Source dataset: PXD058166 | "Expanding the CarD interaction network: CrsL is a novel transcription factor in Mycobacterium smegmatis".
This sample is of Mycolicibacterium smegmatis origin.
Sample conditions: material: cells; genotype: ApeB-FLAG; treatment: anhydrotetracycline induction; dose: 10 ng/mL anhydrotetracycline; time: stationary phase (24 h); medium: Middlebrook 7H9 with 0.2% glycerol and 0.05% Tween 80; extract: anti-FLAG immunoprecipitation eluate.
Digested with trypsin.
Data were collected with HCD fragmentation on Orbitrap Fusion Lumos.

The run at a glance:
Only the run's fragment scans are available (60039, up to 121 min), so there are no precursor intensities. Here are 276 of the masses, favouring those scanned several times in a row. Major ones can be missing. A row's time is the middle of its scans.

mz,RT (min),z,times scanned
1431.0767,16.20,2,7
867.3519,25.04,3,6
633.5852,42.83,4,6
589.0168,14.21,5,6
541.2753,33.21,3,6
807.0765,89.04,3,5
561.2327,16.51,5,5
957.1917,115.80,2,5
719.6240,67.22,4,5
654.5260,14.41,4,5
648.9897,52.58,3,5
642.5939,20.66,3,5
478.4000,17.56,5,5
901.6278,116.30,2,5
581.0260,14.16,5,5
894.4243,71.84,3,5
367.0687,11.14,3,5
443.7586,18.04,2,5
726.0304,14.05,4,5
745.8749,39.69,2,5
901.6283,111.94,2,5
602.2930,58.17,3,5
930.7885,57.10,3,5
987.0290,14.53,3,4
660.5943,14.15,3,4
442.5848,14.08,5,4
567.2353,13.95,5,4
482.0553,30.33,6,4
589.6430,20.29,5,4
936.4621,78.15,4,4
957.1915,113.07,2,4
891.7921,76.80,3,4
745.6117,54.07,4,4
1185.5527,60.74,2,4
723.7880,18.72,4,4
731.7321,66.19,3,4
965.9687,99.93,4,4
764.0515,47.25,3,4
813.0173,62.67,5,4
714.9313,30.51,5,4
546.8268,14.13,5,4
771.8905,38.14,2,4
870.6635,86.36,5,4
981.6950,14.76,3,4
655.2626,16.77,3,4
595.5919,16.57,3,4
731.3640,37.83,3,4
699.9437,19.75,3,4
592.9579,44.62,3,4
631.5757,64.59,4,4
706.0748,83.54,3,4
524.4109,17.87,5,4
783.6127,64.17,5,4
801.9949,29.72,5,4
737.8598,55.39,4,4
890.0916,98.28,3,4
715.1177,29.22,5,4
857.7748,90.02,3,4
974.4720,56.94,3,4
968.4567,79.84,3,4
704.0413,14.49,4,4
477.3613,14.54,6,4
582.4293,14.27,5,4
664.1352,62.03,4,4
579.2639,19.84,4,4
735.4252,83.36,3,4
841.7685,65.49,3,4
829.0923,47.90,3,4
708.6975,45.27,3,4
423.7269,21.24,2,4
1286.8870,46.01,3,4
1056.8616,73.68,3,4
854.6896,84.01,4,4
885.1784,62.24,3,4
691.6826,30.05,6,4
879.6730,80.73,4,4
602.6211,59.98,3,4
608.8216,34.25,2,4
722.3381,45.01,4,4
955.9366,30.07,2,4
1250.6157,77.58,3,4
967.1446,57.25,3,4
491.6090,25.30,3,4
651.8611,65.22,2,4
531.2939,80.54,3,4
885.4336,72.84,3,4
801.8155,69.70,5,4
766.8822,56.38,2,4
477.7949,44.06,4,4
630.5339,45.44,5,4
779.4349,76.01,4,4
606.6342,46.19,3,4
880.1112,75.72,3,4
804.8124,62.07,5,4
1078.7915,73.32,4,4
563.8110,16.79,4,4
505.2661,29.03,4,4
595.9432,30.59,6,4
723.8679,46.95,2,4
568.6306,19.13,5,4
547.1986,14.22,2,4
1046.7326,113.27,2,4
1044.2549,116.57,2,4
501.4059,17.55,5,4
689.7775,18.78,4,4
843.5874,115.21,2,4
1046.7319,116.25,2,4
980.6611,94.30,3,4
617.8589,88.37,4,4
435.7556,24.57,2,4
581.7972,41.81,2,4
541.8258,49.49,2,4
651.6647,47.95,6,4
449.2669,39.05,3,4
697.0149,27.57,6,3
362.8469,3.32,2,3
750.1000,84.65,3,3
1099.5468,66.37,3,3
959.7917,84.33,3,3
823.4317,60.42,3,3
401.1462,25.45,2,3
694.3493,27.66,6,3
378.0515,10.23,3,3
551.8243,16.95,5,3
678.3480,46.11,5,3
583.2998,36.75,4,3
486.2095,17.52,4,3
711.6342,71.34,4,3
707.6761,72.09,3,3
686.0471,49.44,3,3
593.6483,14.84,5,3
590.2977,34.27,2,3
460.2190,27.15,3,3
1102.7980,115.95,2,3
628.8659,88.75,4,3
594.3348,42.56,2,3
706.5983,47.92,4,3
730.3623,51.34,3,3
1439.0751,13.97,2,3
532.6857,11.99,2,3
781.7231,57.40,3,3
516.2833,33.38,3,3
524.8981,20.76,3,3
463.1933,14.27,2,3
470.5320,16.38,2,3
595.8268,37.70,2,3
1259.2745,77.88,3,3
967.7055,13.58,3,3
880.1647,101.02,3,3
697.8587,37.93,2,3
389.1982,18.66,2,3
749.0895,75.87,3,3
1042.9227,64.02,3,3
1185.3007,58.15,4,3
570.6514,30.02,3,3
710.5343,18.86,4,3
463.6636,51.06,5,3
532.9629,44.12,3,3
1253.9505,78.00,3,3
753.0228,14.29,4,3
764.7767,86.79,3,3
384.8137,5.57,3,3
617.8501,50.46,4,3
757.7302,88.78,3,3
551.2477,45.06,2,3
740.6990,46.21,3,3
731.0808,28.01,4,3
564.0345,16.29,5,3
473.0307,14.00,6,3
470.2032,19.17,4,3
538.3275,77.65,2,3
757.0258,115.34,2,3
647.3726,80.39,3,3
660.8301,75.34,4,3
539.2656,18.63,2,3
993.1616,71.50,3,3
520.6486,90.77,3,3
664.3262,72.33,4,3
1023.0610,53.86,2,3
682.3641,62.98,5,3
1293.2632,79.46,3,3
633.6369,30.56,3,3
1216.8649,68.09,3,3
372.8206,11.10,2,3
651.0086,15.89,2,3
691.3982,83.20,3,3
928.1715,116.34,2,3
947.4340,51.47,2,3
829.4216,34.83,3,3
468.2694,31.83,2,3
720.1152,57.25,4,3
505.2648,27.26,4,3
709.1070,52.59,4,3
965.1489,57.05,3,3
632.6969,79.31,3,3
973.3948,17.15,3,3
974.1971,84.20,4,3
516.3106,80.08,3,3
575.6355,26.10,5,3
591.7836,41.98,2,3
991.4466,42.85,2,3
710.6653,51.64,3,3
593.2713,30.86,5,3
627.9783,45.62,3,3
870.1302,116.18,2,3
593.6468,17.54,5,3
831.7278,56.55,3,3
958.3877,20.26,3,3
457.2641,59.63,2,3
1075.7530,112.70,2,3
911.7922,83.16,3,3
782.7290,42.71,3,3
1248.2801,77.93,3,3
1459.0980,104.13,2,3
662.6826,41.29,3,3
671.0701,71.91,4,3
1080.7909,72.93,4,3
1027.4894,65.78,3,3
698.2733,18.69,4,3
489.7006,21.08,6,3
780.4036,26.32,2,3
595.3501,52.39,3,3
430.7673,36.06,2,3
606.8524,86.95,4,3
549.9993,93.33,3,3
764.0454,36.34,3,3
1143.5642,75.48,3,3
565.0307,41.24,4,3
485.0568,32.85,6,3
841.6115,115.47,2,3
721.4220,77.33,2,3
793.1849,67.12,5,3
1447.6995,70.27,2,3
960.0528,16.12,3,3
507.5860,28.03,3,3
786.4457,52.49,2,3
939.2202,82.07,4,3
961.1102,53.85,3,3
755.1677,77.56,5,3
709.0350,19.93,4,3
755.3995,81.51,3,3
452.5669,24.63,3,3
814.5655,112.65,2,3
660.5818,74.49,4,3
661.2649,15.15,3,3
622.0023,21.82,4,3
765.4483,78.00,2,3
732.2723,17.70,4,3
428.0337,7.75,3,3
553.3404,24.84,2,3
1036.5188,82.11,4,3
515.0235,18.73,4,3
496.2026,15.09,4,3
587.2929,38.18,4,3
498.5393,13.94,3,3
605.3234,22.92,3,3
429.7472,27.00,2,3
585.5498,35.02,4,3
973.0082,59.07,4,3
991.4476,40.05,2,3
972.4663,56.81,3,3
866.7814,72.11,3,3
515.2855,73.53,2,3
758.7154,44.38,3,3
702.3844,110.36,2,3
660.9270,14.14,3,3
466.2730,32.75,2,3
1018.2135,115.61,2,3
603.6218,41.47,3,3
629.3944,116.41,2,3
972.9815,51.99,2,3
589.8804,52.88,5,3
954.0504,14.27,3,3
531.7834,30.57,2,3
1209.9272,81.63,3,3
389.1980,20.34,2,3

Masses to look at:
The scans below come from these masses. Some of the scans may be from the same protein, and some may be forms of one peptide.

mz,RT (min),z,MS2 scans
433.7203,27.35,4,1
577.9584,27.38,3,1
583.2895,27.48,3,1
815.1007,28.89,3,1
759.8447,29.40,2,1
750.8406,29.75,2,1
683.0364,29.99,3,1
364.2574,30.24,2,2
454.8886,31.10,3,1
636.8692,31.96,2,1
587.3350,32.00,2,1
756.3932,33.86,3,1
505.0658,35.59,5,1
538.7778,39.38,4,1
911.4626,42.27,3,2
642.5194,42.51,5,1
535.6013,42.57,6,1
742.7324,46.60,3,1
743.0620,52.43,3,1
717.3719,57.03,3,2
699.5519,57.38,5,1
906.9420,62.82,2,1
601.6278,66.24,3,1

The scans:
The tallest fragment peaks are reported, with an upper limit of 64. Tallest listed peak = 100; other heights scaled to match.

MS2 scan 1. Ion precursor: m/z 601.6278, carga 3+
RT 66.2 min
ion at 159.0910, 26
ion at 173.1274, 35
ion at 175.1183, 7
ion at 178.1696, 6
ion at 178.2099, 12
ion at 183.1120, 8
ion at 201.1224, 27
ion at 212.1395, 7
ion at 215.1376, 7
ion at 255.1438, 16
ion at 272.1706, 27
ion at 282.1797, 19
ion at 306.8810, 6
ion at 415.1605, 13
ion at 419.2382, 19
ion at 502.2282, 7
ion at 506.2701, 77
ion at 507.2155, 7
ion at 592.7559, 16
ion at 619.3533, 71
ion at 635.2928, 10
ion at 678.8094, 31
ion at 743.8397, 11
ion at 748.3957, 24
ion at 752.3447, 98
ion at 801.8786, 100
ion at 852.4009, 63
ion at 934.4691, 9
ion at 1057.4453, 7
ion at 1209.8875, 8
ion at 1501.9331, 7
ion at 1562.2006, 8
Possible peptides:
#1 VTVFSPSEWELSFPR + a sodium ion in place of a proton (+21.982 Da) (site open)	90%
Protein: Geranylgeranyl reductase (MSMEI_0998, I7G7T9)
Fragment annotation: 175.1183 y1 | 272.1706 y2 | 419.2382 y3 | 506.2701 y4 | 619.3533 y5 | 748.3957 y6 | 934.4691 y7 | 635.2928 y10 2+ | 678.8094 y11 2+ | 752.3447 y12 2+ | 801.8786 y13 2+ | 852.4009 y14 2+ | 201.1224 b2 | 255.1438 y2-NH3 | 183.1120 b2-H2O | 282.1797 b3-H2O | 173.1274 a2 | 159.0910 Imm-W

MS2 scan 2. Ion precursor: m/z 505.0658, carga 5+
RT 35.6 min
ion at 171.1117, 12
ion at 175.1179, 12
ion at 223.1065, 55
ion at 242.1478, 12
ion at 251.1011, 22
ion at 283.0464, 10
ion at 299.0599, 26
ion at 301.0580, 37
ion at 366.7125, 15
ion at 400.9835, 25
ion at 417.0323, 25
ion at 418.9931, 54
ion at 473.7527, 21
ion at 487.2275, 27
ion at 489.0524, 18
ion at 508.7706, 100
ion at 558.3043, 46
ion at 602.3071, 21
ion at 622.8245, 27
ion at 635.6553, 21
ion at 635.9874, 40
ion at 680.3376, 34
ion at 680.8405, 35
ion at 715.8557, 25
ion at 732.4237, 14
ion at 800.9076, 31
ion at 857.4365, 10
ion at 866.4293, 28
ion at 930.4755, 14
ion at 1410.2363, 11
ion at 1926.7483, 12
Possible peptides:
#1 AVSYLQKMGLADEVATYHRVNR	90%
Protein: Geranylgeranyl reductase (MSMEI_0998, I7G7T9)
Fragment annotation: 175.1179 y1 | 508.7706 y8 2+ | 558.3043 y9 2+ | 622.8245 y10 2+ | 680.3376 y11 2+ | 715.8557 y12 2+ | 800.9076 y14 2+ | 866.4293 y15 2+ | 930.4755 y16 2+ | 171.1117 b2 | 223.1065 SY-CO internal | 242.1478 LQ internal | 251.1011 SY internal | 680.8405 y11 2+ 13C

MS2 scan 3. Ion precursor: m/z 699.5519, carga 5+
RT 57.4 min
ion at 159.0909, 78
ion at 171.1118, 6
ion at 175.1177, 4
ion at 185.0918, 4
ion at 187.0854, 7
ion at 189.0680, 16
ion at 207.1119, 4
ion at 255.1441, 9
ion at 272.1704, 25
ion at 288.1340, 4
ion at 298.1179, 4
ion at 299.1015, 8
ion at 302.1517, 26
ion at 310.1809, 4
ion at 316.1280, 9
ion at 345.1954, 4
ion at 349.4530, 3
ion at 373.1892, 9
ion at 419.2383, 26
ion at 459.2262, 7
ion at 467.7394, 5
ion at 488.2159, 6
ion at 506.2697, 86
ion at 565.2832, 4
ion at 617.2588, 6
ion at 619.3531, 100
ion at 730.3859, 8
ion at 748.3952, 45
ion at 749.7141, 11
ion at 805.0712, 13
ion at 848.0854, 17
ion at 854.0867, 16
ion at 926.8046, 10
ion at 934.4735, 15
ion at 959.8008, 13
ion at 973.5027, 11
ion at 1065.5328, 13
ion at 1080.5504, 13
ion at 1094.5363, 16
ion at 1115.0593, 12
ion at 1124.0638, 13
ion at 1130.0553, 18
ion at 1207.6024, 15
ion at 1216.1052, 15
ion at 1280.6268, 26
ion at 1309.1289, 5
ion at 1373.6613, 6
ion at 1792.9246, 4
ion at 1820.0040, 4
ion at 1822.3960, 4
Relative to scan 1, the neutral mass is about 1690.86 Da heavier. The peaks in common include that scan's y1, y2, y3, y4, y5, y6 and y7.
Possible peptides:
#1 MGLADEVATYHRVNRVTVFSPSEWELSFPR	99%
Protein: Geranylgeranyl reductase (MSMEI_0998, I7G7T9)
Fragment annotation: 175.1177 y1 | 272.1704 y2 | 419.2383 y3 | 506.2697 y4 | 619.3531 y5 | 310.1809 y5 2+ | 748.3952 y6 | 934.4735 y7 | 467.7394 y7 2+ | 926.8046 y23 3+ | 189.0680 b2 | 302.1517 b3 | 373.1892 b4 | 488.2159 b5 | 617.2588 b6 | 1080.5504 b19 2+ | 1124.0638 b20 2+ | 749.7141 b20 3+ | 1216.1052 b22 2+ | 1280.6268 b23 2+ | 854.0867 b23 3+ | 1373.6613 b24 2+ | 255.1441 y2-NH3 | 730.3859 y6-H2O | 459.2262 y7-NH3 2+ | 1115.0593 b20-H2O 2+ | 1207.6024 b22-NH3 2+ | 345.1954 a4 | 171.1118 GL internal | 185.0918 SP internal | 288.1340 EW-CO internal | 298.1179 EW-H2O internal | 316.1280 EW internal | 159.0909 Imm-W

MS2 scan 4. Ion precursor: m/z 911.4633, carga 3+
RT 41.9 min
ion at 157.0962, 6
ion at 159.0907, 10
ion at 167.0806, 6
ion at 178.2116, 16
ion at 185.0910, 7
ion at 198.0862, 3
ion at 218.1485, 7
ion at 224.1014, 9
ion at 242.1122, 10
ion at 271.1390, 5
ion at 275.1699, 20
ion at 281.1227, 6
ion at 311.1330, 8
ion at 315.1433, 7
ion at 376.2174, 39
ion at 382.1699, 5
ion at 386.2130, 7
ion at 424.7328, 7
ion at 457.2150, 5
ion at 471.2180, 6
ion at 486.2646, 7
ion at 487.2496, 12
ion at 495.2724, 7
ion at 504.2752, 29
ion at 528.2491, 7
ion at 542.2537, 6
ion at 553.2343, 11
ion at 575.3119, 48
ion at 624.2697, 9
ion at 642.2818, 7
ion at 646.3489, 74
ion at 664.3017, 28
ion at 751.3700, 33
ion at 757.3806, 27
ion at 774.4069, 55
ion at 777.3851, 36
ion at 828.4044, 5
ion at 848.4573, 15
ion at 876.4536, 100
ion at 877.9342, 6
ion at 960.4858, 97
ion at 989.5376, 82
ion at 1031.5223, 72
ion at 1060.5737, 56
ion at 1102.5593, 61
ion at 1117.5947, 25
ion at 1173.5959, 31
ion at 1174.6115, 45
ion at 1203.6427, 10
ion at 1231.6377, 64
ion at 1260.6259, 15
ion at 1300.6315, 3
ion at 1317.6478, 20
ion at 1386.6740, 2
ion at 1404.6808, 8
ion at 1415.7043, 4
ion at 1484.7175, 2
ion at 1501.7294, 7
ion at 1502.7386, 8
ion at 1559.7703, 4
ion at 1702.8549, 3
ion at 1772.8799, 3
Possible peptides:
#1 TQRYDLVIAGGGPSGSAAAWQAAQTGAK	99%
Protein: Geranylgeranyl reductase (MSMEI_0998, I7G7T9)
Fragment annotation: 218.1485 y2 | 275.1699 y3 | 376.2174 y4 | 504.2752 y5 | 575.3119 y6 | 646.3489 y7 | 774.4069 y8 | 960.4858 y9 | 1031.5223 y10 | 1102.5593 y11 | 1173.5959 y12 | 1260.6259 y13 | 1317.6478 y14 | 1404.6808 y15 | 1501.7294 y16 | 751.3700 y16 2+ | 386.2130 b3 | 664.3017 b5 | 777.3851 b6 | 876.4536 b7 | 989.5376 b8 | 495.2724 b8 2+ | 1060.5737 b9 | 1117.5947 b10 | 1174.6115 b11 | 1231.6377 b12 | 1559.7703 b16 | 1772.8799 b19 | 486.2646 y5-H2O | 487.2496 y5-NH3 | 757.3806 y8-NH3 | 1300.6315 y14-NH3 | 1386.6740 y15-H2O | 1484.7175 y16-NH3 | 877.9342 b19-H2O 2+ | 848.4573 a7 | 1203.6427 a12 | 157.0962 PS-CO internal | 167.0806 PS-H2O internal | 185.0910 PS internal | 224.1014 GPS-H2O internal | 242.1122 GPS internal | 271.1390 QAA internal | 315.1433 WQ internal | 457.2150 AAWQ internal | 471.2180 PSGSAA internal | 159.0907 Imm-W | 1502.7386 y16 13C

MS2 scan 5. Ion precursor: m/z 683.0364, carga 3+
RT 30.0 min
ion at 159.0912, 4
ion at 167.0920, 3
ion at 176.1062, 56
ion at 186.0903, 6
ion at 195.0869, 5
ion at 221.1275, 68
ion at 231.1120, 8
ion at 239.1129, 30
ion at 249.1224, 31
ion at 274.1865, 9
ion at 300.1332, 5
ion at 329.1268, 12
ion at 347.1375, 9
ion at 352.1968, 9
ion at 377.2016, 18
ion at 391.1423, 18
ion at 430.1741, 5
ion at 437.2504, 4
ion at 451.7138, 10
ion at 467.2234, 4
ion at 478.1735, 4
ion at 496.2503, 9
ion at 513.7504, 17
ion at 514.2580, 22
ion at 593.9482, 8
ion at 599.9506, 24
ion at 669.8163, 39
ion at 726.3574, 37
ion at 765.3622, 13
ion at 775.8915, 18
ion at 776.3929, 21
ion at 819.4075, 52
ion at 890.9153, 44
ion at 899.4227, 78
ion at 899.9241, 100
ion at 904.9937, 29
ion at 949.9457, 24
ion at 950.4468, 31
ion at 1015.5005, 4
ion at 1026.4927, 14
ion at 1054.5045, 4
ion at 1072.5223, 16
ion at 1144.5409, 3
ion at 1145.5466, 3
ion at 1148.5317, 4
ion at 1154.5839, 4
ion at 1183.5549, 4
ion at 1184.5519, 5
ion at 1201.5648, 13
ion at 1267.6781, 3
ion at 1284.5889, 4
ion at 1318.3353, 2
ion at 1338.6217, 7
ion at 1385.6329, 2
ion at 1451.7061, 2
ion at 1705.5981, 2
Possible peptides:
#1 THLDTVLLKHAESAGAEVR	90%
Protein: Geranylgeranyl reductase (MSMEI_0998, I7G7T9)
Fragment annotation: 274.1865 y2 | 1026.4927 y10 | 513.7504 y10 2+ | 1154.5839 y11 | 1267.6781 y12 | 904.9937 y17 2+ | 239.1129 b2 | 352.1968 b3 | 467.2234 b4 | 514.2580 y5-NH3

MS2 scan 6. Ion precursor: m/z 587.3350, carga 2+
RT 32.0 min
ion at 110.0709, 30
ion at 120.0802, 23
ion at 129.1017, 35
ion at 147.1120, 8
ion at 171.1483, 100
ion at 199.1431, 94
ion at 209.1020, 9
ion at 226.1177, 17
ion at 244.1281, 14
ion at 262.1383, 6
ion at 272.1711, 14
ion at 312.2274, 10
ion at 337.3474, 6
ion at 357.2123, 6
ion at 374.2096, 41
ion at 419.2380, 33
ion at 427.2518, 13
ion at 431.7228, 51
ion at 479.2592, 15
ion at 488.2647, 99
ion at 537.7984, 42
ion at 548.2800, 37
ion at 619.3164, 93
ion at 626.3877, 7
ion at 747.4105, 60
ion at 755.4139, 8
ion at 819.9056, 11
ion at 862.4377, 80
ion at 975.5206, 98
Possible peptides:
#1 VVLDKAEFPR	99%
Protein: Geranylgeranyl reductase (MSMEI_0998, I7G7T9)
Fragment annotation: 272.1711 y2 | 419.2380 y3 | 548.2800 y4 | 619.3164 y5 | 747.4105 y6 | 374.2096 y6 2+ | 862.4377 y7 | 431.7228 y7 2+ | 975.5206 y8 | 488.2647 y8 2+ | 537.7984 y9 2+ | 199.1431 b2 | 312.2274 b3 | 427.2518 b4 | 626.3877 b6 | 479.2592 y8-H2O 2+ | 171.1483 a2 | 244.1281 DK internal | 357.2123 LDK internal | 120.0802 Imm-F

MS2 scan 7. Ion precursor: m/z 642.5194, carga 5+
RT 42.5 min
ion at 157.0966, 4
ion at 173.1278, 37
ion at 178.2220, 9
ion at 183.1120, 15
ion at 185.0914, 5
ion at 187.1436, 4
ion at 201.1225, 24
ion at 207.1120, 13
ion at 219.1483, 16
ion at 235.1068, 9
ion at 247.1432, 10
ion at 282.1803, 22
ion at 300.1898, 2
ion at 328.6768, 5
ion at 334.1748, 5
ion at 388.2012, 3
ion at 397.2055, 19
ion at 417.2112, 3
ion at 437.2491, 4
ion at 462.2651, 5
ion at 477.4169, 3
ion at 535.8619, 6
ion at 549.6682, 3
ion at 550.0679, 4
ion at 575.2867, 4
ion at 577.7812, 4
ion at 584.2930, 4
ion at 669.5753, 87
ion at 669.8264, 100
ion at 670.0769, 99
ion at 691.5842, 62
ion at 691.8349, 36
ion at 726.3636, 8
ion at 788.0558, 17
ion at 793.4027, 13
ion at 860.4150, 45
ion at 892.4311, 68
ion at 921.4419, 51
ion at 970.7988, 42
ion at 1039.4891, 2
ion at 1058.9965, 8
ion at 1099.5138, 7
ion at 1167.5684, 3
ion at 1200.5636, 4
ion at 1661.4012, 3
Possible peptides:
#1 VTVFSPSEWELSFPRRPGMPDHGHTVSR	90%
Protein: Geranylgeranyl reductase (MSMEI_0998, I7G7T9)
Fragment annotation: 462.2651 y4 | 328.6768 y6 2+ | 793.4027 y7 | 397.2055 y7 2+ | 788.0558 y20 3+ | 892.4311 y23 3+ | 921.4419 y24 3+ | 201.1225 b2 | 300.1898 b3 | 388.2012 y7-H2O 2+ | 183.1120 b2-H2O | 282.1803 b3-H2O | 173.1278 a2 | 334.1748 VFS internal

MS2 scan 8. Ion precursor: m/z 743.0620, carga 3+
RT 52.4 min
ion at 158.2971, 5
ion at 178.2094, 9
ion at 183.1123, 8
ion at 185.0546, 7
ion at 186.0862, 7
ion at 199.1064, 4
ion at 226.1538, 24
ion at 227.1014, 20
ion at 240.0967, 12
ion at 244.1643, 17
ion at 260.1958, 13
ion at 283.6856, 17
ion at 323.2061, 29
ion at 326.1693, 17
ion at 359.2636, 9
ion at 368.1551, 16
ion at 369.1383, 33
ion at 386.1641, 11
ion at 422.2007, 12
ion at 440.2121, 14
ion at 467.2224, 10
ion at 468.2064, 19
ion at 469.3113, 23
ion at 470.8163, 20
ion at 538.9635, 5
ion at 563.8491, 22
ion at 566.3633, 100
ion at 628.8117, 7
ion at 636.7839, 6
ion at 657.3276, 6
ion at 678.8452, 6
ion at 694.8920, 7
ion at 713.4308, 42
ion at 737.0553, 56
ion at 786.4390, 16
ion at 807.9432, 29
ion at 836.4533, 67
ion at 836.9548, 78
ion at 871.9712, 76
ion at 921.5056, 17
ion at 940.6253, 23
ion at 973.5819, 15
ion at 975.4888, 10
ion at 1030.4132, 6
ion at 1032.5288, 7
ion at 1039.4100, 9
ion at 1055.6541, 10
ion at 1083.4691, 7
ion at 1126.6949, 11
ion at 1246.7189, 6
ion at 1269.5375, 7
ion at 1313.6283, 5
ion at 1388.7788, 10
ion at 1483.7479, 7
Possible peptides:
#1 QGAEVAGPEFDAN(deam)GRVIGVVLK	99%
Protein: Geranylgeranyl reductase (MSMEI_0998, I7G7T9)
Fragment annotation: 260.1958 y2 | 359.2636 y3 | 940.6253 y9 | 470.8163 y9 2+ | 1055.6541 y10 | 1126.6949 y11 | 563.8491 y11 2+ | 1388.7788 y13 | 694.8920 y13 2+ | 807.9432 y15 2+ | 836.4533 y16 2+ | 871.9712 y17 2+ | 921.5056 y18 2+ | 186.0862 b2 | 386.1641 b4 | 240.0967 b3-NH3 | 368.1551 b4-H2O | 369.1383 b4-NH3 | 467.2224 b5-H2O | 468.2064 b5-NH3 | 1083.4691 b11-H2O | 1269.5375 b13-H2O | 975.4888 b20-H2O 2+ | 737.0553 parent-H2O 3+ | 199.1064 PE-CO internal | 227.1014 PE internal | 836.9548 y16 2+ 13C

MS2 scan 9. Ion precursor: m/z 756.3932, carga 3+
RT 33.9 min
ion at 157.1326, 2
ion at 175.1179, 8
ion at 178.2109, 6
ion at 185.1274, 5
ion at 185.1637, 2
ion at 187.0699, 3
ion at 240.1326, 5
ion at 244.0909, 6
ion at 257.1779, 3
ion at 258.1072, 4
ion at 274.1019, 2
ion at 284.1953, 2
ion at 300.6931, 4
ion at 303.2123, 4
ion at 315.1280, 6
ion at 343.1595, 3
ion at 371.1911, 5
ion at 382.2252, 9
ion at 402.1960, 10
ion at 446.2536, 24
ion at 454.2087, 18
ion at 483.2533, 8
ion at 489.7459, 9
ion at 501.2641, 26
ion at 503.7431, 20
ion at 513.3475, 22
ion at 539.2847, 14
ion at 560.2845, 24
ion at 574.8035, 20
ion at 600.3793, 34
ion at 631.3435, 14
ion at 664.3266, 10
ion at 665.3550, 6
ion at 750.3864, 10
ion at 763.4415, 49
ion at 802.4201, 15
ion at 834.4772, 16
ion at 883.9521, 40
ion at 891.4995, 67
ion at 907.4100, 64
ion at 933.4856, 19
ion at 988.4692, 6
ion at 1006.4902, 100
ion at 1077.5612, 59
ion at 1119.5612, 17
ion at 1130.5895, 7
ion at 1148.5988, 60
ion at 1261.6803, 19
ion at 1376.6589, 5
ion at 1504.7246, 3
Possible peptides:
#1 SGEKVYGDAVIAADGAYSPIKR	99%
Protein: Geranylgeranyl reductase (MSMEI_0998, I7G7T9)
Fragment annotation: 175.1179 y1 | 303.2123 y2 | 513.3475 y4 | 257.1779 y4 2+ | 600.3793 y5 | 300.6931 y5 2+ | 763.4415 y6 | 382.2252 y6 2+ | 834.4772 y7 | 891.4995 y8 | 446.2536 y8 2+ | 1077.5612 y10 | 539.2847 y10 2+ | 1148.5988 y11 | 574.8035 y11 2+ | 1261.6803 y12 | 631.3435 y12 2+ | 802.4201 y16 2+ | 883.9521 y17 2+ | 933.4856 y18 2+ | 665.3550 y19 3+ | 274.1019 b3 | 402.1960 b4 | 501.2641 b5 | 664.3266 b6 | 907.4100 b9 | 454.2087 b9 2+ | 503.7431 b10 2+ | 1119.5612 b11 | 560.2845 b11 2+ | 1376.6589 b14 | 1504.7246 b16 | 1130.5895 y11-H2O | 483.2533 b5-H2O | 988.4692 b10-H2O | 750.3864 parent-H2O 3+ | 157.1326 IA-CO internal | 185.1274 IA internal | 187.0699 GE internal | 244.0909 GDA internal | 258.1072 AAD internal | 284.1953 AVI internal | 315.1280 AADG internal | 343.1595 GDAV internal | 371.1911 IAAD internal

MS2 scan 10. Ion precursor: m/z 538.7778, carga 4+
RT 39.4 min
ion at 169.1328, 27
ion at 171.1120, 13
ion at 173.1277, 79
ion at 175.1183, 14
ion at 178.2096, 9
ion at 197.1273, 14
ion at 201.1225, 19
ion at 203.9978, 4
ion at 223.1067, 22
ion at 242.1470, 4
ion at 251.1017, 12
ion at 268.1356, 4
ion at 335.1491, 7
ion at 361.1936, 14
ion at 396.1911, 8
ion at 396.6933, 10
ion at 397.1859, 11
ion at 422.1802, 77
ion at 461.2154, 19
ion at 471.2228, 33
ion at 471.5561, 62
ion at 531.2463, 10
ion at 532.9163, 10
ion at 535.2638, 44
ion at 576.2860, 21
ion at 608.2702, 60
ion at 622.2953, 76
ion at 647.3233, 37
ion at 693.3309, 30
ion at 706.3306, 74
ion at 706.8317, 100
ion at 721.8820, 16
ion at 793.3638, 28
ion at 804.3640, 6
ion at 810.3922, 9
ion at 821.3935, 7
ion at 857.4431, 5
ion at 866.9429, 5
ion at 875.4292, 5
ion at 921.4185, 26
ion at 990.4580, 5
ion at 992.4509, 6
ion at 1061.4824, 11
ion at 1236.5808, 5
Compared with scan 2, this peptide measures about 369.21 Da lighter. Recurring here: that scan's b2 and y1. Shifted by that mass, divided by the ion's charge: scan 2's y12 2+ to 531.2463 (y9 2+ here).
Possible peptides:
#1 AVSYLQKMGLADEVATYHR	90%
Protein: Geranylgeranyl reductase (MSMEI_0998, I7G7T9)
Fragment annotation: 175.1183 y1 | 576.2860 y4 | 647.3233 y5 | 875.4292 y7 | 990.4580 y8 | 531.2463 y9 2+ | 171.1120 b2 | 857.4431 y15-H2O 2+

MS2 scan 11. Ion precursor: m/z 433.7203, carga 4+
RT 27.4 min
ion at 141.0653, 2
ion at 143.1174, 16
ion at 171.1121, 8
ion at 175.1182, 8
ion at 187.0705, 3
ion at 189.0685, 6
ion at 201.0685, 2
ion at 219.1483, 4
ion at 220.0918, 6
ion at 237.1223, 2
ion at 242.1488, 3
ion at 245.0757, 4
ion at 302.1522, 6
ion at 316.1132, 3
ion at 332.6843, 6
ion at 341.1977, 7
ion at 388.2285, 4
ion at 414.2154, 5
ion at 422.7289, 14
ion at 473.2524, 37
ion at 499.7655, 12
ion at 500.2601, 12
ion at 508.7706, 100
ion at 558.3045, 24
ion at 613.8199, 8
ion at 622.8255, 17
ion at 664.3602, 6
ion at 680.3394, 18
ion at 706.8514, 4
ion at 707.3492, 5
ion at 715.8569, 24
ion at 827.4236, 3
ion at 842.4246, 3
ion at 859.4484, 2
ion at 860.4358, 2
Compared with scan 2, this peptide measures about 789.44 Da lighter. The peaks in common include scan 2's y1, y8 2+, y9 2+, y10 2+, y11 2+ and y12 2+.
Possible peptides:
#1 MGLADEVATYHRVNR	99%
Protein: Geranylgeranyl reductase (MSMEI_0998, I7G7T9)
Fragment annotation: 175.1182 y1 | 388.2285 y3 | 341.1977 y5 2+ | 422.7289 y6 2+ | 473.2524 y7 2+ | 508.7706 y8 2+ | 558.3045 y9 2+ | 622.8255 y10 2+ | 680.3394 y11 2+ | 715.8569 y12 2+ | 189.0685 b2 | 302.1522 b3 | 664.3602 y5-NH3 | 332.6843 y5-NH3 2+ | 827.4236 y6-NH3 | 414.2154 y6-NH3 2+ | 499.7655 y8-H2O 2+ | 500.2601 y8-NH3 2+ | 613.8199 y10-H2O 2+ | 706.8514 y12-H2O 2+ | 707.3492 y12-NH3 2+ | 143.1174 GL-CO internal | 171.1121 GL internal | 187.0705 AD internal | 242.1488 GLA internal | 245.0757 DE internal | 316.1132 ADE internal

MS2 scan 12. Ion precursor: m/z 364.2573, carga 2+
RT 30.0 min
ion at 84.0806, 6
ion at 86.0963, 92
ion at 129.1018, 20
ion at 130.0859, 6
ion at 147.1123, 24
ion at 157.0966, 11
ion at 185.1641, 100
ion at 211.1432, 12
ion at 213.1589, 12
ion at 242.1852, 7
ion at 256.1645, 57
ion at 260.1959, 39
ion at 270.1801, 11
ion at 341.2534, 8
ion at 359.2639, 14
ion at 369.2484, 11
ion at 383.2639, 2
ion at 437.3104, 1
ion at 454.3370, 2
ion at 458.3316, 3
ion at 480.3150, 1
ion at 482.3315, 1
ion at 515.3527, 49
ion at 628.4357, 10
Possible peptides:
#1 VIGVVLK	99%
Protein: Geranylgeranyl reductase (MSMEI_0998, I7G7T9)
Fragment annotation: 147.1123 y1 | 260.1959 y2 | 359.2639 y3 | 458.3316 y4 | 515.3527 y5 | 628.4357 y6 | 213.1589 b2 | 270.1801 b3 | 369.2484 b4 | 129.1018 y1-H2O | 130.0859 y1-NH3 | 341.2534 y3-H2O | 185.1641 a2 | 242.1852 a3 | 157.0966 GV internal | 256.1645 GVV internal | 84.0806 Imm-K-NH3 | 86.0963 Imm-L/I

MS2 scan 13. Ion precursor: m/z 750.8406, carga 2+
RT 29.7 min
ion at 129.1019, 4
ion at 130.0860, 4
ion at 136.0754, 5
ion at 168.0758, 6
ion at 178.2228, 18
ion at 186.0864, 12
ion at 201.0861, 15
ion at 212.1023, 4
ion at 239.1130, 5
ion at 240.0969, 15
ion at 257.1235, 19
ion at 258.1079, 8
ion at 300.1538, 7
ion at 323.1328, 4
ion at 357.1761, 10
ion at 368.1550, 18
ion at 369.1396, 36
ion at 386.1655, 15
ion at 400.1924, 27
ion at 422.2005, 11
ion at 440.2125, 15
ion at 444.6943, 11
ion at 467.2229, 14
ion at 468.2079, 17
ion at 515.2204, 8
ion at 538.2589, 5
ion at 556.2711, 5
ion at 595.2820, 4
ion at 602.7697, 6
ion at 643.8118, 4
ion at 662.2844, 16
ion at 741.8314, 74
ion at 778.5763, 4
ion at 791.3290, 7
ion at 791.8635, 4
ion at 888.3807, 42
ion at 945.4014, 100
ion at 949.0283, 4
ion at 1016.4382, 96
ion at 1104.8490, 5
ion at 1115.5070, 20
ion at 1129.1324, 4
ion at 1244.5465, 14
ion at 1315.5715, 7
Against scan 8, this peptide measures about 726.50 Da lighter. Shared peaks include that scan's b2 and b4. Moved by the same mass, divided by the ion's charge: scan 8's y11 to 400.1924 (y4 here), y13 to 662.2844 (y6 here), y15 2+ to 444.6943 (y8 2+ here).
Possible peptides:
#1 QGAEVAGPEFDAN(-nh3)GR	70%
#2 something unlisted	30%
Protein: Geranylgeranyl reductase (MSMEI_0998, I7G7T9), if the peptide is right
Fragment annotation: 400.1924 y4 | 515.2204 y5 | 662.2844 y6 | 791.3290 y7 | 888.3807 y8 | 444.6943 y8 2+ | 945.4014 y9 | 1016.4382 y10 | 1115.5070 y11 | 1244.5465 y12 | 186.0864 b2 | 257.1235 b3 | 386.1655 b4 | 556.2711 b6 | 168.0758 b2-H2O | 239.1130 b3-H2O | 240.0969 b3-NH3 | 368.1550 b4-H2O | 369.1396 b4-NH3 | 467.2229 b5-H2O | 468.2079 b5-NH3 | 538.2589 b6-H2O | 595.2820 b7-H2O | 741.8314 parent-H2O 2+ | 201.0861 AE internal | 258.1079 GAE internal | 300.1538 AEV internal | 357.1761 GAEV internal

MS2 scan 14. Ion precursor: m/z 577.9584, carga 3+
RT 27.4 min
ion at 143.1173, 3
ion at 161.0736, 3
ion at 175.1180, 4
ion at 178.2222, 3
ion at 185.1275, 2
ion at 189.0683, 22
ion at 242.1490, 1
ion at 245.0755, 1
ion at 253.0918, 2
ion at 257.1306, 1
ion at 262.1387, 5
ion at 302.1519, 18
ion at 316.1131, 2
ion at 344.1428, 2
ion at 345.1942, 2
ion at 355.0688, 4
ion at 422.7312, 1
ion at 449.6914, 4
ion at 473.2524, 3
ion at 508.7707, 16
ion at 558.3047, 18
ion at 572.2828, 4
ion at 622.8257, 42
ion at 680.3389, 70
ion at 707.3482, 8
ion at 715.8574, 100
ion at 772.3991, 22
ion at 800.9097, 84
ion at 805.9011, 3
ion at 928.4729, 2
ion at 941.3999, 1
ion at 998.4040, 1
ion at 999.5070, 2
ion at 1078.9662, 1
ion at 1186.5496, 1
Same neutral mass as scan 11, in a different charge state and at about the same time. Recurring here: scan 11's y1, y6 2+, y7 2+, y8 2+, y9 2+, y10 2+, y11 2+ and y12 2+.
Possible peptides:
#1 MGLADEVATYHRVNR	99%
Protein: Geranylgeranyl reductase (MSMEI_0998, I7G7T9)
Fragment annotation: 175.1180 y1 | 422.7312 y6 2+ | 473.2524 y7 2+ | 508.7707 y8 2+ | 558.3047 y9 2+ | 622.8257 y10 2+ | 680.3389 y11 2+ | 715.8574 y12 2+ | 772.3991 y13 2+ | 800.9097 y14 2+ | 189.0683 b2 | 302.1519 b3 | 928.4729 y7-NH3 | 999.5070 y8-NH3 | 707.3482 y12-NH3 2+ | 161.0736 a2 | 572.2828 parent-NH3 3+ | 185.1275 LA internal | 242.1490 GLA internal | 245.0755 DE internal | 316.1131 ADE internal | 344.1428 DEV internal

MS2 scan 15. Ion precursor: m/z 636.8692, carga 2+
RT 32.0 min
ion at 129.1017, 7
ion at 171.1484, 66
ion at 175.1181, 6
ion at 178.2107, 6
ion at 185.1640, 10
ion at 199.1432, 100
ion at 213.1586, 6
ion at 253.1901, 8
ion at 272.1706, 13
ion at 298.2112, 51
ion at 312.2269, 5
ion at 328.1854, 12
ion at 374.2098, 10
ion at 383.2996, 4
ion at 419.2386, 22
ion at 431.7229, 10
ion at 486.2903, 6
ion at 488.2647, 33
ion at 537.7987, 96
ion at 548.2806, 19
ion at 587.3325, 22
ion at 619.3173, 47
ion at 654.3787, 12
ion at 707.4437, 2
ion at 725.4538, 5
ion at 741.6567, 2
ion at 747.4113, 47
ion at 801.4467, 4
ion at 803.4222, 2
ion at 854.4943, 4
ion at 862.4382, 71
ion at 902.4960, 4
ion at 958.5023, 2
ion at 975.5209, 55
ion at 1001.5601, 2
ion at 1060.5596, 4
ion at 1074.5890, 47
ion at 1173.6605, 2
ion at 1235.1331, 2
Relative to scan 6, the neutral mass is about 99.07 Da heavier. Shared peaks include scan 6's y5, y6, y6 2+, y7, y7 2+, y8, y8 2+ and y9 2+. Moved by the same mass: that scan's b6 to 725.4538 (b7 here).
Possible peptides:
#1 VVVLDKAEFPR	99%
Protein: Geranylgeranyl reductase (MSMEI_0998, I7G7T9)
Fragment annotation: 175.1181 y1 | 272.1706 y2 | 419.2386 y3 | 548.2806 y4 | 619.3173 y5 | 747.4113 y6 | 374.2098 y6 2+ | 862.4382 y7 | 431.7229 y7 2+ | 975.5209 y8 | 488.2647 y8 2+ | 1074.5890 y9 | 537.7987 y9 2+ | 1173.6605 y10 | 587.3325 y10 2+ | 199.1432 b2 | 298.2112 b3 | 725.4538 b7 | 854.4943 b8 | 1001.5601 b9 | 958.5023 y8-NH3 | 707.4437 b7-H2O | 171.1484 a2 | 185.1640 VL-CO internal | 213.1586 VL internal | 312.2269 VVL internal | 328.1854 VLD internal

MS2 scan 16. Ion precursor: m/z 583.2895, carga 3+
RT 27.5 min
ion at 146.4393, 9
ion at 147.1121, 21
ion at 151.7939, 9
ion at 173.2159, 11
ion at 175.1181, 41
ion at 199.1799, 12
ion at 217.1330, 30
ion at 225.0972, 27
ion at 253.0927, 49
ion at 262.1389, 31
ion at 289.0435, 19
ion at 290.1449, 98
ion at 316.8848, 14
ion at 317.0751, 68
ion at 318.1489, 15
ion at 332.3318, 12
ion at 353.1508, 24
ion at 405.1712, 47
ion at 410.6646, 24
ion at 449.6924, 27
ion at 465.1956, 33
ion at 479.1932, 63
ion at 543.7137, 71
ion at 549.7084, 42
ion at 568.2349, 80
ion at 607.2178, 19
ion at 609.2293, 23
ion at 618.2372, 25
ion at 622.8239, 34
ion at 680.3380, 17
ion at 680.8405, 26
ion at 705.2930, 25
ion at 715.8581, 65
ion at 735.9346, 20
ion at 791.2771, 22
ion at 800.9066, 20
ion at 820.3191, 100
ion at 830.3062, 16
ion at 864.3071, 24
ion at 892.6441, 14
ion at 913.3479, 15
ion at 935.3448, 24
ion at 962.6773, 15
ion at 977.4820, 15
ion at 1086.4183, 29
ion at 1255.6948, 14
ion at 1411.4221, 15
Compared with scan 14, this peptide measures about 15.99 Da heavier. Shared peaks include scan 14's y1, y10 2+, y11 2+, y12 2+ and y14 2+. Shifted by that mass: scan 14's b3 to 318.1489.
Possible peptides:
#1 M(ox)GLADEVATYHRVNR	90%
Protein: Geranylgeranyl reductase (MSMEI_0998, I7G7T9)
Fragment annotation: 175.1181 y1 | 622.8239 y10 2+ | 680.3380 y11 2+ | 715.8581 y12 2+ | 800.9066 y14 2+ | 318.1489 b3 | 680.8405 y11 2+ 13C
Probable co-eluting peptide: NRDDGFDHEPFDDDHYDDHYDDR [z=5] - 290.1449 y2 | 405.1712 y3 | 568.2349 y4 | 705.2930 b6 | 820.3191 b7 | 935.3448 y7 | 1086.4183 b9

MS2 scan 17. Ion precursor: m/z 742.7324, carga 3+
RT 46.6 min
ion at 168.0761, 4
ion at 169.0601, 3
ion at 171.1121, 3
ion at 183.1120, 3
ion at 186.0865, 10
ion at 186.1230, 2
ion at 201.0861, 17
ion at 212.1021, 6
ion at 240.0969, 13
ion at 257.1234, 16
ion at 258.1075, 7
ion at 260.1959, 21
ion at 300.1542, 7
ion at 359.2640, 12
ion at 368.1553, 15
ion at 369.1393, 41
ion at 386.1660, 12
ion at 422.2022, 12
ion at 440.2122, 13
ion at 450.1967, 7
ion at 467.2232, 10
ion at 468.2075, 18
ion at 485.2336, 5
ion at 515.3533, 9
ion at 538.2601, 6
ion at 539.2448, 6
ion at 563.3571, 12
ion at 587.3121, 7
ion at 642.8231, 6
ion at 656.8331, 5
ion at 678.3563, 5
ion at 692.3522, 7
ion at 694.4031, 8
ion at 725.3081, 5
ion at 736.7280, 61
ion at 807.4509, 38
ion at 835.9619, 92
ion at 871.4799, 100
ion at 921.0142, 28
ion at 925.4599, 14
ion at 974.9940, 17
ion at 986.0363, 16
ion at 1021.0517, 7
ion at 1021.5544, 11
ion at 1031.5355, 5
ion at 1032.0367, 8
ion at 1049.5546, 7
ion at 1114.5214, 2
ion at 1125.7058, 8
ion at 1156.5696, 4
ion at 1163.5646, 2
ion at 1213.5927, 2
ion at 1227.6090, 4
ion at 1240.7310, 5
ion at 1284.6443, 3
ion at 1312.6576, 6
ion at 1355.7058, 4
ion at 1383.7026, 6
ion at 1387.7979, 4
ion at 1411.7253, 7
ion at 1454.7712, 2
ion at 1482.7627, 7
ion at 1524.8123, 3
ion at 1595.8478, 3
Relative to scan 8, the neutral mass is about 0.99 Da lighter. Recurring here: that scan's b2, b4, y2 and y3. Moved by the same mass, divided by the ion's charge: that scan's y11 to 1125.7058, y11 2+ to 563.3571, y13 to 1387.7979, y13 2+ to 694.4031, y15 2+ to 807.4509.
Possible peptides:
#1 QGAEVAGPEFDANGRVIGVVLK	99%
Protein: Geranylgeranyl reductase (MSMEI_0998, I7G7T9)
Fragment annotation: 260.1959 y2 | 359.2640 y3 | 515.3533 y5 | 1125.7058 y11 | 563.3571 y11 2+ | 1240.7310 y12 | 1387.7979 y13 | 694.4031 y13 2+ | 807.4509 y15 2+ | 835.9619 y16 2+ | 871.4799 y17 2+ | 921.0142 y18 2+ | 1021.0517 y20 2+ | 1049.5546 y21 2+ | 186.0865 b2 | 257.1234 b3 | 386.1660 b4 | 485.2336 b5 | 168.0761 b2-H2O | 169.0601 b2-NH3 | 240.0969 b3-NH3 | 368.1553 b4-H2O | 369.1393 b4-NH3 | 467.2232 b5-H2O | 468.2075 b5-NH3 | 538.2601 b6-H2O | 539.2448 b6-NH3 | 925.4599 b19-H2O 2+ | 974.9940 b20-H2O 2+ | 1031.5355 b21-H2O 2+ | 1032.0367 b21-NH3 2+ | 736.7280 parent-H2O 3+ | 171.1121 VA internal | 201.0861 AE internal | 258.1075 GAE internal | 300.1542 AEV internal | 1021.5544 y20 2+ 13C

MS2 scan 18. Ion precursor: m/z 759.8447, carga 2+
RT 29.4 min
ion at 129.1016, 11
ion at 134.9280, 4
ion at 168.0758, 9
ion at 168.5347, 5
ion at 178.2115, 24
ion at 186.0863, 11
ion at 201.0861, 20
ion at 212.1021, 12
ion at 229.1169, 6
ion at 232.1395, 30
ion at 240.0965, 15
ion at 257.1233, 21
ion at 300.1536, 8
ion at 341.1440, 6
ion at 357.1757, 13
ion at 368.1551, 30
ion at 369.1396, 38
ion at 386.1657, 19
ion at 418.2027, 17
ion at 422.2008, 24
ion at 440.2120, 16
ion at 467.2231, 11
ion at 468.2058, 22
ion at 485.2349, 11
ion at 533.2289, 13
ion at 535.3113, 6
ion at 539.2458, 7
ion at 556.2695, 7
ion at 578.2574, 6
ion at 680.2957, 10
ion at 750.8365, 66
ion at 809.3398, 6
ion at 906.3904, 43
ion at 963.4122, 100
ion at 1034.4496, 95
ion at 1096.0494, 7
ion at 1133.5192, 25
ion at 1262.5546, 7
Compared with scan 8, the neutral mass is about 708.49 Da lighter. Recurring here: that scan's b2 and b4. Moved by the same mass: scan 8's y9 to 232.1395 (y2 here), y11 to 418.2027 (y4 here), y13 to 680.2957 (y6 here).
Possible peptides:
#1 QGAEVAGPEFDAN(deam)GR	95%
Protein: Geranylgeranyl reductase (MSMEI_0998, I7G7T9)
Fragment annotation: 232.1395 y2 | 418.2027 y4 | 533.2289 y5 | 680.2957 y6 | 809.3398 y7 | 906.3904 y8 | 963.4122 y9 | 1034.4496 y10 | 1133.5192 y11 | 1262.5546 y12 | 186.0863 b2 | 257.1233 b3 | 386.1657 b4 | 485.2349 b5 | 556.2695 b6 | 168.0758 b2-H2O | 240.0965 b3-NH3 | 368.1551 b4-H2O | 369.1396 b4-NH3 | 467.2231 b5-H2O | 468.2058 b5-NH3 | 539.2458 b6-NH3 | 750.8365 parent-H2O 2+ | 201.0861 AE internal | 229.1169 EV internal | 300.1536 AEV internal | 357.1757 GAEV internal

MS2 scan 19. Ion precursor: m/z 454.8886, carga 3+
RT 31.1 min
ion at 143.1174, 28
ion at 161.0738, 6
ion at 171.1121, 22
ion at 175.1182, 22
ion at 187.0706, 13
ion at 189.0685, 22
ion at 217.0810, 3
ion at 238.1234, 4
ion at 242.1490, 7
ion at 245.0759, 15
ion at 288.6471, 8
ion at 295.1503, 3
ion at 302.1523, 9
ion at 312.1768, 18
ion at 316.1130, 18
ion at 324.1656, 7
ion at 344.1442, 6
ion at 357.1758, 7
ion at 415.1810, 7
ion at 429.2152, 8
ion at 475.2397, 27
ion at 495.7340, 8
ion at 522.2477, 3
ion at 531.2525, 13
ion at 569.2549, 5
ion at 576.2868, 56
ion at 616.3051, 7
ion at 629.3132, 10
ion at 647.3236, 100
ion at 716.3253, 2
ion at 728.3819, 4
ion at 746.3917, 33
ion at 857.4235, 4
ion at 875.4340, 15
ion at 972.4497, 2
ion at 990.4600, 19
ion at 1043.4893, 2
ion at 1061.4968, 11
Against scan 11, the neutral mass is about 369.21 Da lighter. Recurring here: scan 11's b2, b3 and y1. Moved by the same mass, divided by the ion's charge: that scan's y6 2+ to 238.1234 (y3 2+ here), y7 2+ to 288.6471 (y4 2+ here), y8 2+ to 324.1656 (y5 2+ here), y11 2+ to 495.7340 (y8 2+ here), y12 2+ to 531.2525 (y9 2+ here).
Possible peptides:
#1 MGLADEVATYHR	99%
Protein: Geranylgeranyl reductase (MSMEI_0998, I7G7T9)
Fragment annotation: 175.1182 y1 | 312.1768 y2 | 475.2397 y3 | 238.1234 y3 2+ | 576.2868 y4 | 288.6471 y4 2+ | 647.3236 y5 | 324.1656 y5 2+ | 746.3917 y6 | 875.4340 y7 | 990.4600 y8 | 495.7340 y8 2+ | 1061.4968 y9 | 531.2525 y9 2+ | 616.3051 y11 2+ | 189.0685 b2 | 302.1523 b3 | 716.3253 b7 | 295.1503 y2-NH3 | 629.3132 y5-H2O | 728.3819 y6-H2O | 857.4235 y7-H2O | 429.2152 y7-H2O 2+ | 972.4497 y8-H2O | 1043.4893 y9-H2O | 522.2477 y9-H2O 2+ | 161.0738 a2 | 143.1174 GL-CO internal | 171.1121 GL internal | 187.0706 AD internal | 217.0810 DE-CO internal | 242.1490 GLA internal | 245.0759 DE internal | 316.1130 ADE internal | 344.1442 DEV internal | 357.1758 GLAD internal | 415.1810 ADEV internal

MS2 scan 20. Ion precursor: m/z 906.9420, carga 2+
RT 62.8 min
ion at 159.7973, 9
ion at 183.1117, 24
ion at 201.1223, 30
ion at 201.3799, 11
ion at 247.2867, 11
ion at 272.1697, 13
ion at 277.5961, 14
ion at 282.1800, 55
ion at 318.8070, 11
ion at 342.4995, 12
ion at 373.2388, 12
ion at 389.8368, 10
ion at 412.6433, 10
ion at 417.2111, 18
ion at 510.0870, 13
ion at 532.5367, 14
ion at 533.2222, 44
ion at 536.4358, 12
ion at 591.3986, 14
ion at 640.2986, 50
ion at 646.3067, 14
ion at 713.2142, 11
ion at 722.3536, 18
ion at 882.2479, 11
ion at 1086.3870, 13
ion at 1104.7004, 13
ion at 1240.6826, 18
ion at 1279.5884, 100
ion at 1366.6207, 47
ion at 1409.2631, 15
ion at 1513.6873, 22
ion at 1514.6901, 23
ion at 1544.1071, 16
Possible peptides:
#1 VTVFSPSEW(diox)ELSFPR	35%
#2 something unlisted	65%
Protein: Geranylgeranyl reductase (MSMEI_0998, I7G7T9), if the peptide is right
Fragment annotation: 272.1697 y2 | 1279.5884 y10 | 640.2986 y10 2+ | 1366.6207 y11 | 1513.6873 y12 | 201.1223 b2 | 183.1117 b2-H2O | 282.1800 b3-H2O | 1514.6901 y12 13C

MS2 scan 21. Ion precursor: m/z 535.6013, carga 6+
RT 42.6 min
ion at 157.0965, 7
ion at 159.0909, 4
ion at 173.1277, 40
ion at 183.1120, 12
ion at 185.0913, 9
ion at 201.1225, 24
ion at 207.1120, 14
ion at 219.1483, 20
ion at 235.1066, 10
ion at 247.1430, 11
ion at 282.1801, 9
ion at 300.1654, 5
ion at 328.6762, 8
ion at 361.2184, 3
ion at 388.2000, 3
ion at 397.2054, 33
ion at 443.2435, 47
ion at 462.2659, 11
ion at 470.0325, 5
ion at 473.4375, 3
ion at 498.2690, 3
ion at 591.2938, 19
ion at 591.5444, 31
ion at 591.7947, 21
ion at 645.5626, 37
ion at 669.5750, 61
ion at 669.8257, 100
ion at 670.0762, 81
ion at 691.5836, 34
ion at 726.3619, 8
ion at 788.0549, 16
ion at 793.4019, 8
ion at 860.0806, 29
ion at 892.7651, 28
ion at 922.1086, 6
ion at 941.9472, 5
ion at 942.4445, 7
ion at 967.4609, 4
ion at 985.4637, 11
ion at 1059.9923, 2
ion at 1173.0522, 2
The same neutral mass as scan 7, in a different charge state and at about the same time. Recurring here: that scan's b2, y4, y6 2+, y7, y7 2+ and y20 3+.
Possible peptides:
#1 VTVFSPSEWELSFPRRPGMPDHGHTVSR	90%
Protein: Geranylgeranyl reductase (MSMEI_0998, I7G7T9)
Fragment annotation: 361.2184 y3 | 462.2659 y4 | 300.1654 y5 2+ | 328.6762 y6 2+ | 793.4019 y7 | 397.2054 y7 2+ | 788.0549 y20 3+ | 860.0806 y22 3+ | 201.1225 b2 | 388.2000 y7-H2O 2+ | 183.1120 b2-H2O | 282.1801 b3-H2O | 173.1277 a2 | 159.0909 Imm-W

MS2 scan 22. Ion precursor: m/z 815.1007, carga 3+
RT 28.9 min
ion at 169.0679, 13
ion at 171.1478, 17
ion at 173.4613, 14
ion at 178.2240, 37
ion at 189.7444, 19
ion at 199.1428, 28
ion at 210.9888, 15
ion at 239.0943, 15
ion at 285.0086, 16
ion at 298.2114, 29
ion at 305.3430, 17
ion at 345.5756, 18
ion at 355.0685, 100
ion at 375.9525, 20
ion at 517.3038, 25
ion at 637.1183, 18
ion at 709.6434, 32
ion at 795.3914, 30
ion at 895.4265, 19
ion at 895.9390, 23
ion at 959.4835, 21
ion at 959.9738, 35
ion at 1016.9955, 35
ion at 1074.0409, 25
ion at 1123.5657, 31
Against scan 15, the neutral mass is about 1170.56 Da heavier. Recurring here: scan 15's b2 and b3. Moved by the same mass, divided by the ion's charge: scan 15's y6 2+ to 959.4835 (y17 2+ here), y7 2+ to 1016.9955 (y18 2+ here).
Possible peptides:
#1 VVVLDKAEFPRDKPC(cam)GDGLTAR	90%
Protein: Geranylgeranyl reductase (MSMEI_0998, I7G7T9)
Fragment annotation: 517.3038 y5 | 795.3914 y14 2+ | 895.4265 y16 2+ | 959.4835 y17 2+ | 1016.9955 y18 2+ | 199.1428 b2 | 298.2114 b3 | 171.1478 a2

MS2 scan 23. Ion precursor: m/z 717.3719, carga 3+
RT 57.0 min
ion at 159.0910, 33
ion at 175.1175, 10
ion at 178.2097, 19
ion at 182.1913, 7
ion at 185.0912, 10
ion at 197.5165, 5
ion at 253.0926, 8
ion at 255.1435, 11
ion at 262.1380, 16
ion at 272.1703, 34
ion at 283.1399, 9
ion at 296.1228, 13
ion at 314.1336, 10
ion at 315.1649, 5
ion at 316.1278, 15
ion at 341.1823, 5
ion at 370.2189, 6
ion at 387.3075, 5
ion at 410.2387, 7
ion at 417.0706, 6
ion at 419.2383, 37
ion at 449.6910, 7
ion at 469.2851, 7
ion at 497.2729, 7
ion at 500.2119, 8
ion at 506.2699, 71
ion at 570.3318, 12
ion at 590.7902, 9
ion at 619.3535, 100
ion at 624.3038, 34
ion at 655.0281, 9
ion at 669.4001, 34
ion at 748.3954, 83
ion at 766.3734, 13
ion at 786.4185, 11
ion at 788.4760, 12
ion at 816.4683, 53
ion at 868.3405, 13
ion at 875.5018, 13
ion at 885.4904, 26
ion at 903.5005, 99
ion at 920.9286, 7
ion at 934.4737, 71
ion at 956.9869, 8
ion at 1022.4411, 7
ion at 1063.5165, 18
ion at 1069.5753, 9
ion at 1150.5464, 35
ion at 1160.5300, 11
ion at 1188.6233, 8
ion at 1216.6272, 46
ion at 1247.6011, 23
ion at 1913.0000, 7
Relative to scan 3, the neutral mass is about 1343.63 Da lighter. Recurring here: that scan's y1, y2, y3, y4, y5, y6 and y7.
Possible peptides:
#1 VNRVTVFSPSEWELSFPR	99%
Protein: Geranylgeranyl reductase (MSMEI_0998, I7G7T9)
Fragment annotation: 175.1175 y1 | 272.1703 y2 | 419.2383 y3 | 506.2699 y4 | 619.3535 y5 | 748.3954 y6 | 934.4737 y7 | 1063.5165 y8 | 1150.5464 y9 | 1247.6011 y10 | 624.3038 y10 2+ | 370.2189 b3 | 469.2851 b4 | 570.3318 b5 | 669.4001 b6 | 816.4683 b7 | 903.5005 b8 | 1216.6272 b11 | 766.3734 b13 2+ | 255.1435 y2-NH3 | 885.4904 b8-H2O | 1069.5753 b10-H2O | 788.4760 a7 | 875.5018 a8 | 185.0912 SP internal | 296.1228 PSE-H2O internal | 314.1336 PSE internal | 316.1278 EW internal | 500.2119 PSEW internal | 159.0910 Imm-W

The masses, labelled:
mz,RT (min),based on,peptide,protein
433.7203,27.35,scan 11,MGLADEVATYHRVNR,Geranylgeranyl reductase (I7G7T9)
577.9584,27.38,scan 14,MGLADEVATYHRVNR,Geranylgeranyl reductase (I7G7T9)
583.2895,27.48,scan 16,M(ox)GLADEVATYHRVNR,Geranylgeranyl reductase (I7G7T9)
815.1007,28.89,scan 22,VVVLDKAEFPRDKPC(cam)GDGLTAR,Geranylgeranyl reductase (I7G7T9)
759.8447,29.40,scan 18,QGAEVAGPEFDAN(deam)GR,Geranylgeranyl reductase (I7G7T9)
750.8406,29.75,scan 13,QGAEVAGPEFDAN(-nh3)GR (uncertain),"Geranylgeranyl reductase (I7G7T9), if the peptide is right"
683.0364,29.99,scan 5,THLDTVLLKHAESAGAEVR,Geranylgeranyl reductase (I7G7T9)
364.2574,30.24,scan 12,VIGVVLK,Geranylgeranyl reductase (I7G7T9)
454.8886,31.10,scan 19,MGLADEVATYHR,Geranylgeranyl reductase (I7G7T9)
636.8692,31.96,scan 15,VVVLDKAEFPR,Geranylgeranyl reductase (I7G7T9)
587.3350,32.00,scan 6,VVLDKAEFPR,Geranylgeranyl reductase (I7G7T9)
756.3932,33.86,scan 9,SGEKVYGDAVIAADGAYSPIKR,Geranylgeranyl reductase (I7G7T9)
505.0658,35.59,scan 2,AVSYLQKMGLADEVATYHRVNR,Geranylgeranyl reductase (I7G7T9)
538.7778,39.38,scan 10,AVSYLQKMGLADEVATYHR,Geranylgeranyl reductase (I7G7T9)
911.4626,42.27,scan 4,TQRYDLVIAGGGPSGSAAAWQAAQTGAK,Geranylgeranyl reductase (I7G7T9)
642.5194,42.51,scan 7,VTVFSPSEWELSFPRRPGMPDHGHTVSR,Geranylgeranyl reductase (I7G7T9)
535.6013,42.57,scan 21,VTVFSPSEWELSFPRRPGMPDHGHTVSR,Geranylgeranyl reductase (I7G7T9)
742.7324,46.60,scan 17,QGAEVAGPEFDANGRVIGVVLK,Geranylgeranyl reductase (I7G7T9)
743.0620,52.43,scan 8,QGAEVAGPEFDAN(deam)GRVIGVVLK,Geranylgeranyl reductase (I7G7T9)
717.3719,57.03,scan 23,VNRVTVFSPSEWELSFPR,Geranylgeranyl reductase (I7G7T9)
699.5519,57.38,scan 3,MGLADEVATYHRVNRVTVFSPSEWELSFPR,Geranylgeranyl reductase (I7G7T9)
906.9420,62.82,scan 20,VTVFSPSEW(diox)ELSFPR (only a guess),"Geranylgeranyl reductase (I7G7T9), if the peptide is right"
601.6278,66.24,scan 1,VTVFSPSEWELSFPR with a sodium ion in place of a proton (+21.982 Da) (unlocalised),Geranylgeranyl reductase (I7G7T9)

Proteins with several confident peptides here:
- Scans 1, 2, 3, 4, 5, 6, 7, 8, 9, 10, 11, 12, 14, 15, 16, 17, 18, 19, 21, 22 and 23: 17 peptides of Geranylgeranyl reductase (MSMEI_0998, I7G7T9). These scans cover residues 2-164 of its 395 residues. Scans 13 and 20 may belong here too.